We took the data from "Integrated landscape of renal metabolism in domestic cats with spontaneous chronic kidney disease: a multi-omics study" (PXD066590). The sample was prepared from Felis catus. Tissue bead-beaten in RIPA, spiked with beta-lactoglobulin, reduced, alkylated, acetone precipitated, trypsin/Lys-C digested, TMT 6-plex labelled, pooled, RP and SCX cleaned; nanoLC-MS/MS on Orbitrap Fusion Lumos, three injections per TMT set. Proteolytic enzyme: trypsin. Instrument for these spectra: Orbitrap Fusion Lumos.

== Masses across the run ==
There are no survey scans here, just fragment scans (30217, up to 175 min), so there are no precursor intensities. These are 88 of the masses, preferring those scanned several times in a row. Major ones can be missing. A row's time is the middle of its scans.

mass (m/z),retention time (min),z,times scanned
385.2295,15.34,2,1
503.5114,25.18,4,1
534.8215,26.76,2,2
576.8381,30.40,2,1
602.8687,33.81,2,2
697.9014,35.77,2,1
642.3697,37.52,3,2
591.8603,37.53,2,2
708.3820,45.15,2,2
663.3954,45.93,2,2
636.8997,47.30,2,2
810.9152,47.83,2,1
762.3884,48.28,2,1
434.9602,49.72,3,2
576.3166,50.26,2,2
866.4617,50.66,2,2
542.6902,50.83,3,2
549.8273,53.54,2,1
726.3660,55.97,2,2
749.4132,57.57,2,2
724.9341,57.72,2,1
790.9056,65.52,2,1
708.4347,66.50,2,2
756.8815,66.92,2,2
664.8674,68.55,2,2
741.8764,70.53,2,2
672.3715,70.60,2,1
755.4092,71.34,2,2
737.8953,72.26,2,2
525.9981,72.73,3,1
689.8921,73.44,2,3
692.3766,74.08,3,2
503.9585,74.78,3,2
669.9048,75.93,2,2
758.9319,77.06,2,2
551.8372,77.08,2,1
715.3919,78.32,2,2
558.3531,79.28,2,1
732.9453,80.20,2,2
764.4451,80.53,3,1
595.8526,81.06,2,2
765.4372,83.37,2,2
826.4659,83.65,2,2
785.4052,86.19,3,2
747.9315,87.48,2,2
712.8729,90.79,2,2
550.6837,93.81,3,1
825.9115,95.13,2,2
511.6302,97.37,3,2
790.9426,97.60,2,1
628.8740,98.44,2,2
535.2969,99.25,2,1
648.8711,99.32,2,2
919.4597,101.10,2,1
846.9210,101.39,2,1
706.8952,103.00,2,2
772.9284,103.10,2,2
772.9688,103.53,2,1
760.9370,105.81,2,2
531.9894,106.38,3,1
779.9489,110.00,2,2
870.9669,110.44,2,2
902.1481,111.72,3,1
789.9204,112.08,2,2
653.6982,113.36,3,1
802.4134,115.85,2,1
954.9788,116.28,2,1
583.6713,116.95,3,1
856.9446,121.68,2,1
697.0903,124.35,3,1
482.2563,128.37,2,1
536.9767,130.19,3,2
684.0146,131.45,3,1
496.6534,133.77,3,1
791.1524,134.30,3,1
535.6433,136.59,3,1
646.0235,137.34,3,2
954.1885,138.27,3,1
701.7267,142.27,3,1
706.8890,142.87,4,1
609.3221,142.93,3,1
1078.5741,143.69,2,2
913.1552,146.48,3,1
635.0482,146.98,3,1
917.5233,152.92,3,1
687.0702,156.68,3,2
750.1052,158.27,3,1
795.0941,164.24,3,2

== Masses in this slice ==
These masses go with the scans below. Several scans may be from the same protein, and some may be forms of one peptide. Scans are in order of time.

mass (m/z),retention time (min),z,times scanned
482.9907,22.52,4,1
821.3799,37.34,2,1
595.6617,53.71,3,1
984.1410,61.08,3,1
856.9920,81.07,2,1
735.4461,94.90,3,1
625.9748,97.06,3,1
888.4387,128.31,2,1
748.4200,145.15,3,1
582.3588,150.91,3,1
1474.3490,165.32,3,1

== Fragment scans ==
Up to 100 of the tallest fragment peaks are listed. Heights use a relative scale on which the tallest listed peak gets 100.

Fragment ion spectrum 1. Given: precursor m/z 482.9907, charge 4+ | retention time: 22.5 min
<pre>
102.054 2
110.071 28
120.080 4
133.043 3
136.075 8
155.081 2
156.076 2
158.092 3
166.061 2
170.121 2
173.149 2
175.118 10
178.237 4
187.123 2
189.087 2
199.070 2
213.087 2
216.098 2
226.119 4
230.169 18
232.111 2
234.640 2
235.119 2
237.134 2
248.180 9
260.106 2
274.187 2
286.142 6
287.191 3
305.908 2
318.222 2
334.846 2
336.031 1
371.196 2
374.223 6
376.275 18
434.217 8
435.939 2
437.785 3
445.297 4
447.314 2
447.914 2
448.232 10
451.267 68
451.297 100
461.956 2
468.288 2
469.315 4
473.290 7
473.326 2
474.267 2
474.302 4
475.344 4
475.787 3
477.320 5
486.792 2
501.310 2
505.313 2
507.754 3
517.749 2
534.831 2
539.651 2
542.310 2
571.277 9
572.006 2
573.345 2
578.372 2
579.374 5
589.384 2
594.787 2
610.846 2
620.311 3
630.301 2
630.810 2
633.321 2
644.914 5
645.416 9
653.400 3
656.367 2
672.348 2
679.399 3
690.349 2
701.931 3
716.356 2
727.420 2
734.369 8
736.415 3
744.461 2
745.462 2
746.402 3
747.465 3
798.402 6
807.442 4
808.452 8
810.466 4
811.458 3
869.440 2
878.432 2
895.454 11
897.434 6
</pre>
Likeliest peptide: [+229.1629]-GSVC[+57.0215]TYHPGAVHC[+57.0215]VR
Posterior probability: 0.99
Annotation:
- immonium H, 110.071
- immonium C(cam), 133.043
- immonium Y, 136.075
- y1-NH3, 158.092
- y1, 175.118
- int(PGA), 226.119
- whole tag, 230.169
- y2, 274.187
- y4²⁺, 286.142
- b1, 287.191
- y6²⁺, 371.196
- b2, 374.223
- y3, 434.217
- a3, 445.297
- y8²⁺, 448.232
- b3, 473.290
- b7²⁺, 517.749
- y4, 571.277
- b9²⁺, 594.787
- b10²⁺, 630.301
- b4, 633.321
- b5-H2O, 716.356
- b5, 734.369
- y7, 798.402
- a6, 869.440
- y8-NH3, 878.432
- y8, 895.454
- b6, 897.434

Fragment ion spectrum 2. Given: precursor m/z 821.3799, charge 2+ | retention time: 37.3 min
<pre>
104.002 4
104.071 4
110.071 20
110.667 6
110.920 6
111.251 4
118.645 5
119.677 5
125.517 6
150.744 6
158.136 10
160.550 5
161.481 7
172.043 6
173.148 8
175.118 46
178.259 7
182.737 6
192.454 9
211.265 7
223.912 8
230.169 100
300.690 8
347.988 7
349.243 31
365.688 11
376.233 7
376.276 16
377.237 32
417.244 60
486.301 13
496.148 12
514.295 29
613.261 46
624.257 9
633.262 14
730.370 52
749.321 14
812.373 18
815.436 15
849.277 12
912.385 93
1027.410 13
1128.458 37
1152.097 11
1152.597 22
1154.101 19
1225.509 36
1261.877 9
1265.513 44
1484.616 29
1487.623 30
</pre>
Likeliest peptide: [+229.1629]-FHTDYGC[+57.0215]DIER
Posterior probability: 0.99
Annotation:
- immonium H, 110.071
- y1, 175.118
- whole tag, 230.169
- a1, 349.243
- b1, 377.237
- y3, 417.244
- a2, 486.301
- int(DYGC[+57.0215]), 496.148
- b2, 514.295
- b8²⁺, 613.261
- y10-H2O²⁺, 624.257
- y10²⁺, 633.262
- b4, 730.370
- y6, 749.321
- precursor-H2O²⁺, 812.373
- y7, 912.385
- y8, 1027.410
- y9, 1128.458
- b8, 1225.509
- y10, 1265.513

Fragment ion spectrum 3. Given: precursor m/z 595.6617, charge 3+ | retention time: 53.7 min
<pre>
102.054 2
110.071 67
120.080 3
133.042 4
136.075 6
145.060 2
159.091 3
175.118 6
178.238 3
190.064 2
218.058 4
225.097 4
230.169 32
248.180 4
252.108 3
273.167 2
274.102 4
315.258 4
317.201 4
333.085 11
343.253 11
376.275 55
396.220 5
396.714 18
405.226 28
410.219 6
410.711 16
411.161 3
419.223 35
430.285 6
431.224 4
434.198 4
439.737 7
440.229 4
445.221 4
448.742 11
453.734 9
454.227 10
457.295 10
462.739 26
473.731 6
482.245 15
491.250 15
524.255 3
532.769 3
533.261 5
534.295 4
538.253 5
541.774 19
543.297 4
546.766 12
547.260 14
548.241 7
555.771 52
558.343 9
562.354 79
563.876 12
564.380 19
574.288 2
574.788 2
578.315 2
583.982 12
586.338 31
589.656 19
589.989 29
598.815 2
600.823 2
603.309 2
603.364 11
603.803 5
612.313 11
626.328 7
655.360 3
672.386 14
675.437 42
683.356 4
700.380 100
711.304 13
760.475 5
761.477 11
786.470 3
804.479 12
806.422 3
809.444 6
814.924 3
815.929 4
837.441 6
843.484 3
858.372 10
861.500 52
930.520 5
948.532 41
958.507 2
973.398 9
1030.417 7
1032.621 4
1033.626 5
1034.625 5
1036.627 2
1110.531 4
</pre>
Likeliest peptide: [+229.1629]-LNENHSGELWK[+229.1629]
Posterior probability: 0.99
Annotation:
- immonium E, 102.054
- immonium H, 110.071
- int(SG), 145.060
- immonium W, 159.091
- int(HS), 225.097
- whole tag, 230.169
- int(NH), 252.108
- y2-NH3²⁺, 273.167
- int(SGE), 274.102
- a1, 315.258
- b1, 343.253
- y1, 376.275
- b5-H2O²⁺, 410.219
- b5-NH3²⁺, 410.711
- int(HSGE), 411.161
- b5²⁺, 419.223
- b6-H2O²⁺, 453.734
- b6-NH3²⁺, 454.227
- b2, 457.295
- b6²⁺, 462.739
- b7-H2O²⁺, 482.245
- b7²⁺, 491.250
- y7-H2O²⁺, 534.295
- y7²⁺, 543.297
- b8-H2O²⁺, 546.766
- b8-NH3²⁺, 547.260
- b8²⁺, 555.771
- a3, 558.343
- y2, 562.354
- b3, 586.338
- precursor-H2O³⁺, 589.656
- precursor-NH3³⁺, 589.989
- b9-H2O²⁺, 603.309
- b9-NH3²⁺, 603.803
- b9²⁺, 612.313
- a4, 672.386
- y3, 675.437
- b4-NH3, 683.356
- b4, 700.380
- y4-H2O, 786.470
- y4, 804.479
- a5, 809.444
- b5, 837.441
- y5-H2O, 843.484
- y5, 861.500
- y6-H2O, 930.520
- y6, 948.532
- b8, 1110.531

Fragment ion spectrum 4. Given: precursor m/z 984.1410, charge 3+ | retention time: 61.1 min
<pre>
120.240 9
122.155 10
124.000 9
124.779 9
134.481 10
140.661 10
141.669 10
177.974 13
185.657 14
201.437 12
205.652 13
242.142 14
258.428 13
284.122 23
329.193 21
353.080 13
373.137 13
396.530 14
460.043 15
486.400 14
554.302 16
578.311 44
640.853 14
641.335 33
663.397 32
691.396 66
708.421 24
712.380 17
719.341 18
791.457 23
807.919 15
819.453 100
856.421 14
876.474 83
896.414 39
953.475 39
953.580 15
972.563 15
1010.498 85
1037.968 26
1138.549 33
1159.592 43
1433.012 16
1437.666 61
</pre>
Likeliest peptide: [+229.1629]-GFSGLQGP[+15.9949]P[+15.9949]GPP[+15.9949]GSP[+15.9949]GEQGPSGASGPAGPR
Posterior probability: 0.35
Annotation:
- int(GP[+15.9949]P[+15.9949]), 284.122
- y3, 329.193
- y6, 554.302
- b4, 578.311
- y7, 641.335
- a5, 663.397
- b5, 691.396
- y16²⁺, 719.341
- a6, 791.457
- b6, 819.453
- y10, 856.421
- b7, 876.474
- y20²⁺, 896.414
- y11, 953.475
- y12, 1010.498
- y23²⁺, 1037.968
- y13, 1138.549
- b10, 1159.592
- y16, 1437.666

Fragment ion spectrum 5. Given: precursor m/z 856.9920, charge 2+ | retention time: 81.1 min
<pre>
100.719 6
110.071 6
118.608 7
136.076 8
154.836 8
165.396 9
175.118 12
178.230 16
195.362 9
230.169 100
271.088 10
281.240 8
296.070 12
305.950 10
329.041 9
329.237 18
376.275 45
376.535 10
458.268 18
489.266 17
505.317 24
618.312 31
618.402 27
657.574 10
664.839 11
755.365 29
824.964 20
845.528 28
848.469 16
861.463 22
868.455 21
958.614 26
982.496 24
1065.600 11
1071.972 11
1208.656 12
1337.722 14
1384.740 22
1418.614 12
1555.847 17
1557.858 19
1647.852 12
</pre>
Likeliest peptide: [+229.1629]-VC[+57.0215]EHLNLLEK[+229.1629]
Posterior probability: 0.99
Annotation:
- immonium H, 110.071
- whole tag, 230.169
- b1, 329.237
- y1, 376.275
- b2, 489.266
- y2, 505.317
- b3, 618.312
- y3, 618.402
- b4, 755.365
- y5, 845.528
- precursor-NH3²⁺, 848.469
- b5, 868.455
- y6, 958.614
- b6, 982.496
- b8, 1208.656
- b9, 1337.722
- y9, 1384.740

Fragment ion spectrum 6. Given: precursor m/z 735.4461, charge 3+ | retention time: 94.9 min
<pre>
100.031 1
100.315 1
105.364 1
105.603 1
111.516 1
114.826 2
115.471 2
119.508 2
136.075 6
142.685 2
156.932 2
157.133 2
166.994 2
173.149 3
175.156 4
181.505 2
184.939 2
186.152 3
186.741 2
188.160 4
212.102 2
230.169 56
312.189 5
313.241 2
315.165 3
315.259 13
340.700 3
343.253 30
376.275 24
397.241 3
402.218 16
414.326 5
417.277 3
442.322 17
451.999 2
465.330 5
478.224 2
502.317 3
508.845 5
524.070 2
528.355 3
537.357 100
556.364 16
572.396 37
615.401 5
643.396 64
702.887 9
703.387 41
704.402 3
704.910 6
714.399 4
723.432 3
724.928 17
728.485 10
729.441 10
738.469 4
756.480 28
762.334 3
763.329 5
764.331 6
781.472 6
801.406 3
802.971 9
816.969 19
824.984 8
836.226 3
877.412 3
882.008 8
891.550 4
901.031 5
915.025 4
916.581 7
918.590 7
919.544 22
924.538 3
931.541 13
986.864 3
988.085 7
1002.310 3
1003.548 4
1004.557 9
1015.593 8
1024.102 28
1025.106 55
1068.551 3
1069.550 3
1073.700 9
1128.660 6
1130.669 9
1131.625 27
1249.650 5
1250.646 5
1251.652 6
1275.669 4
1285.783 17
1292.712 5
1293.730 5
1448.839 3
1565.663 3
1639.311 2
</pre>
Likeliest peptide: [+229.1629]-LVNSLYPDGSK[+229.1629]PVK[+229.1629]
Posterior probability: 0.99
Annotation:
- immonium Y, 136.075
- whole tag, 230.169
- int(NSL), 315.165
- a1, 315.259
- b1, 343.253
- y1, 376.275
- a2, 414.326
- b2, 442.322
- y4²⁺, 465.330
- int(GSK[+229.1629]), 502.317
- y5²⁺, 508.845
- y6-H2O²⁺, 528.355
- y6²⁺, 537.357
- b3, 556.364
- y3, 572.396
- a4, 615.401
- b4, 643.396
- int(PDGSK[+229.1629]), 714.399
- y9²⁺, 724.928
- a5, 728.485
- precursor-H2O³⁺, 729.441
- b5-H2O, 738.469
- b5, 756.480
- y10²⁺, 781.472
- b11²⁺, 816.969
- y11²⁺, 824.984
- y12²⁺, 882.008
- a6, 891.550
- b13²⁺, 915.025
- b6, 919.544
- y13²⁺, 931.541
- y6, 1073.700
- b8, 1131.625
- b10, 1275.669
- y8, 1285.783
- y9, 1448.839

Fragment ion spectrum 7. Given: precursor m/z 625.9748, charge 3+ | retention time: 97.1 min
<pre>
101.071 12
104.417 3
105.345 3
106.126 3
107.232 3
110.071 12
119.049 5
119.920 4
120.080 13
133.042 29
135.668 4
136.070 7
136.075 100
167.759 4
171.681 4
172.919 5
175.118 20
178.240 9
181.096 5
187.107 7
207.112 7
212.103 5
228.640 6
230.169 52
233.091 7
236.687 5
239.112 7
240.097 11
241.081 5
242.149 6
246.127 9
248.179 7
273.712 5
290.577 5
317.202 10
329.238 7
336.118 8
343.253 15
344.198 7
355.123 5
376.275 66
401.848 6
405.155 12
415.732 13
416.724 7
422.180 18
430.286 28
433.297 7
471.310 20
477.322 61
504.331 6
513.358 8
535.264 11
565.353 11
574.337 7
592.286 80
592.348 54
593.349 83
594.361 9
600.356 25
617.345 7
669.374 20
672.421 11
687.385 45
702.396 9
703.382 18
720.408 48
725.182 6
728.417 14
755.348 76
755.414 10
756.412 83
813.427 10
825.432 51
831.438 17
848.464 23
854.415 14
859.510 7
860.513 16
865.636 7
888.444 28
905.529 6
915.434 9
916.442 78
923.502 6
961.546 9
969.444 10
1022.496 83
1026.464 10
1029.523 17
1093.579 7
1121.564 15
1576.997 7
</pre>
Likeliest peptide: [+229.1629]-IQESYGDVYGIC[+57.0215]SR
Posterior probability: 0.99
Annotation:
- immonium Q, 101.071
- immonium C(cam), 133.042
- immonium Y, 136.075
- y1, 175.118
- whole tag, 230.169
- int(YGD), 336.118
- b1, 343.253
- y3-NH3, 405.155
- y3, 422.180
- b2, 471.310
- y4, 535.264
- y5, 592.286
- b3, 600.356
- b4-H2O, 669.374
- b4, 687.385
- y6, 755.348
- y7, 854.415
- y8, 969.444
- b7, 1022.496
- y9, 1026.464
- b8, 1121.564
Further peaks fit a co-eluting peptide: [+229.1629]-SLYYC[+57.0215]IQQDTK[+229.1629], 3+, precursor 626.33. Ions: y1 376.275, b2 430.286, y2 477.322, y3 592.348, b3 593.349, y4 720.408, b4 756.412, y5 848.464, b5 916.442, y6 961.546, b6 1029.523

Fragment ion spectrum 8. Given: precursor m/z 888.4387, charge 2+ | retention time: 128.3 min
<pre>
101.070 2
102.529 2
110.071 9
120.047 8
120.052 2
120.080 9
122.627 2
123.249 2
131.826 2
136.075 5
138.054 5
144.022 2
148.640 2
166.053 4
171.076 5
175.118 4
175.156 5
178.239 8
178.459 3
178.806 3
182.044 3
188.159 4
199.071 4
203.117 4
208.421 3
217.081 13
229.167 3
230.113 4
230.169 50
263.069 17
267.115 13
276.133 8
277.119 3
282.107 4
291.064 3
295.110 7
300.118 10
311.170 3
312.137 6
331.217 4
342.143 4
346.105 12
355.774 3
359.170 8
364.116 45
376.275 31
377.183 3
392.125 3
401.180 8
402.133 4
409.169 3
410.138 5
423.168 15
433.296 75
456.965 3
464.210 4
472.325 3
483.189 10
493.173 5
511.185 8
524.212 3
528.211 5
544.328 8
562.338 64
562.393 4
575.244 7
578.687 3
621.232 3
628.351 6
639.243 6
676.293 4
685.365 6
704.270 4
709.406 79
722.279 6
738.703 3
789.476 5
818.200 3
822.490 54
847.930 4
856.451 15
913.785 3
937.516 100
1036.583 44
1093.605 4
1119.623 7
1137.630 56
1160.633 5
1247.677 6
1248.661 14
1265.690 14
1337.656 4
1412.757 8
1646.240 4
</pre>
Likeliest peptide: TDM[+15.9949]FQTVDLFEGK[+229.1629]
Posterior probability: 0.99
Annotation:
- immonium Q, 101.070
- immonium F, 120.080
- b2-H2O, 199.071
- b2, 217.081
- int(QT), 230.113
- whole tag, 230.169
- int(DM[+15.9949]), 263.069
- int(M[+15.9949]F-CO), 267.115
- int(FQ), 276.133
- int(FE), 277.119
- int(M[+15.9949]F), 295.110
- b3-CH4SO, 300.118
- b3-H2O, 346.105
- int(FQT-H2O), 359.170
- b3, 364.116
- y1, 376.275
- int(FQT), 377.183
- int(DM[+15.9949]F), 410.138
- int(M[+15.9949]FQ), 423.168
- y2, 433.296
- a4, 483.189
- b4-H2O, 493.173
- b4, 511.185
- int(M[+15.9949]FQT), 524.212
- y3-H2O, 544.328
- y3, 562.338
- b5-CH4SO, 575.244
- b5-H2O, 621.232
- b5, 639.243
- b6-CH4SO, 676.293
- y4, 709.406
- b6-H2O, 722.279
- y5, 822.490
- y6, 937.516
- y7, 1036.583
- y8-H2O, 1119.623
- y8, 1137.630
- y9-H2O, 1247.677
- y9-NH3, 1248.661
- y9, 1265.690
- y10, 1412.757

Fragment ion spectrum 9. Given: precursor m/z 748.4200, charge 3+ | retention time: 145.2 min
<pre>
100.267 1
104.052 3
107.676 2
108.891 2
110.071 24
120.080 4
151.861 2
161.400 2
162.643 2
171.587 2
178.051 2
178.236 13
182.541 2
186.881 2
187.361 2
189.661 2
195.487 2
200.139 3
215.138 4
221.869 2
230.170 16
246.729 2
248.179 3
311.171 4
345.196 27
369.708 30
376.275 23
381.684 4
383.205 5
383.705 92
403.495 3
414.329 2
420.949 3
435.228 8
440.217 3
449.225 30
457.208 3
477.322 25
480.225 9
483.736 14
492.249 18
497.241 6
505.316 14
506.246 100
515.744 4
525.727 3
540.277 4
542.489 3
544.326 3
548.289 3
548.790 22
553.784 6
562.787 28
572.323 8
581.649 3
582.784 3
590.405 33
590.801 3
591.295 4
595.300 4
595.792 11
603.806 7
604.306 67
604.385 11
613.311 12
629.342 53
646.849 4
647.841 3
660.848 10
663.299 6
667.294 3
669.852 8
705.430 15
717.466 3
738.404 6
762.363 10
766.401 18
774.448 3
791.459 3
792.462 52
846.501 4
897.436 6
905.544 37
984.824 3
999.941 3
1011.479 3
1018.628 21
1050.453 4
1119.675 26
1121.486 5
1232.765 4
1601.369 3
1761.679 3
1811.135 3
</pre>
Likeliest peptide: [+229.1629]-N[+0.9840]GGLGHMNITLLSDLTK[+229.1629]
Posterior probability: 0.99
Annotation:
- immonium M, 104.052
- immonium H, 110.071
- int(IT), 215.138
- whole tag, 230.170
- b1, 345.196
- y1, 376.275
- b6²⁺, 383.705
- b7-H2O²⁺, 440.217
- b7²⁺, 449.225
- y2, 477.322
- b8-H2O²⁺, 497.241
- b8²⁺, 506.246
- a4, 544.326
- b9-H2O²⁺, 553.784
- b9²⁺, 562.787
- b4, 572.323
- y3, 590.405
- b10-H2O²⁺, 604.306
- b10²⁺, 613.311
- b5, 629.342
- b11-H2O²⁺, 660.848
- b11²⁺, 669.852
- y4, 705.430
- a6, 738.404
- b6, 766.401
- y5-H2O, 774.448
- y5, 792.462
- b7, 897.436
- y6, 905.544
- b8, 1011.479
- y7, 1018.628
- y8, 1119.675
- y9, 1232.765

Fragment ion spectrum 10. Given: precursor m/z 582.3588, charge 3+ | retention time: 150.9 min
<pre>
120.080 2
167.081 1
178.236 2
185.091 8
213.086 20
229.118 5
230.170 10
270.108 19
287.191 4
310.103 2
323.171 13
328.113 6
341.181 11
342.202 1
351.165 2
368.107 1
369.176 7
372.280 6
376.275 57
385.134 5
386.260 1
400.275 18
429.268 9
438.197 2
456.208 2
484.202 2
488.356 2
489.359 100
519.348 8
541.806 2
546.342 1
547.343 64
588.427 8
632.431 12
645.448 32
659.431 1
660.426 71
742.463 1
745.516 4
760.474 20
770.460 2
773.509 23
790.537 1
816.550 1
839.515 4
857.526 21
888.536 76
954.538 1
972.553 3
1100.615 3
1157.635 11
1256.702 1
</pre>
Likeliest peptide: [+229.1629]-GLFIIDPN[+0.9840]GVIK[+229.1629]
Posterior probability: 0.99
Annotation:
- immonium F, 120.080
- int(DP-CO), 185.091
- int(DP), 213.086
- int(ID), 229.118
- whole tag, 230.170
- int(PN[+0.9840]G), 270.108
- b1, 287.191
- int(DPN[+0.9840]), 328.113
- int(IID), 342.202
- int(PN[+0.9840]GV), 369.176
- a2, 372.280
- y1, 376.275
- int(DPN[+0.9840]G), 385.134
- b2, 400.275
- y6²⁺, 429.268
- y2, 489.359
- a3, 519.348
- b3, 547.343
- y3, 588.427
- a4, 632.431
- y4, 645.448
- b4, 660.426
- a5, 745.516
- y5, 760.474
- b5, 773.509
- y6, 857.526
- b6, 888.536
- y7-H2O, 954.538
- y7, 972.553
- b8, 1100.615
- b9, 1157.635
- b10, 1256.702

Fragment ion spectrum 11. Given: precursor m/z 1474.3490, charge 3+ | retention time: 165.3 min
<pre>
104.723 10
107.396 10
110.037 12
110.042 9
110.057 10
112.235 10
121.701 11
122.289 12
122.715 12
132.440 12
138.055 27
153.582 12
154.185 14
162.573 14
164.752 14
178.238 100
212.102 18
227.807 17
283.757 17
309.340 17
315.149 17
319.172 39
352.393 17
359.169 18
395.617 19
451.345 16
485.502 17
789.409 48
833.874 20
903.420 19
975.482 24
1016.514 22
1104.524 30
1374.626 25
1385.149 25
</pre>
Likeliest peptide: [+229.1629]-SQC[+57.0215]LAWEELEDQLPNFLEELPDC[+57.0215]PC[+57.0215]TLAQAQADSGR picked at isotope +1
Posterior probability: 0.55
Annotation:
- y3, 319.172
- int(PNF), 359.169
- b5, 789.409
- y9, 903.420
- b6, 975.482
- y10, 1016.514
- b7, 1104.524
- y13, 1374.626

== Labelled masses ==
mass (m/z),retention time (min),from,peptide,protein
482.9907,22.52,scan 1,[+229.1629]-GSVC[+57.0215]TYHPGAVHC[+57.0215]VR,SUSD2
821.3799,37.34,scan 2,[+229.1629]-FHTDYGC[+57.0215]DIER,SUSD2
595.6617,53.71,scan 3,[+229.1629]-LNENHSGELWK[+229.1629],ILK
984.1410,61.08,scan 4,[+229.1629]-GFSGLQGP[+15.9949]P[+15.9949]GPP[+15.9949]GSP[+15.9949]GEQGPSGASGPAGPR (only a guess),"COL1A1, if the peptide is right"
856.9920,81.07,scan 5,[+229.1629]-VC[+57.0215]EHLNLLEK[+229.1629],EPB41L2
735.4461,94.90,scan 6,[+229.1629]-LVNSLYPDGSK[+229.1629]PVK[+229.1629],TAGLN
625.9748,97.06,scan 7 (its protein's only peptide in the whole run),[+229.1629]-IQESYGDVYGIC[+57.0215]SR,ATP2B1 (rests on one peptide)
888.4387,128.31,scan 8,TDM[+15.9949]FQTVDLFEGK[+229.1629],TAGLN
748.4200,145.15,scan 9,[+229.1629]-N[+0.9840]GGLGHMNITLLSDLTK[+229.1629],PRDX3
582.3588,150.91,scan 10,[+229.1629]-GLFIIDPN[+0.9840]GVIK[+229.1629],PRDX3
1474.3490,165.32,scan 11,[+229.1629]-SQC[+57.0215]LAWEELEDQLPNFLEELPDC[+57.0215]PC[+57.0215]TLAQAQADSGR picked at isotope +1 (uncertain),"SUSD2, if the peptide is right"

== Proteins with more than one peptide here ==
- Scans 1 and 2: 2 peptides of Sushi domain containing 2 (SUSD2, A0ABI7ZJR8). These scans cover residues 328-353 of its 823 residues. Scan 11 may belong here too.
- Scans 6 and 8: 2 peptides of Transgelin (TAGLN, A0ABI8ADB1). These scans cover residues 94-107 and 138-150 of its 230 residues.
- Scans 9 and 10: 2 peptides of Thioredoxin-dependent peroxide reductase, mitochondrial (PRDX3, A0ABI7WRS3). These scans cover residues 151-167 and 186-197 of its 257 residues.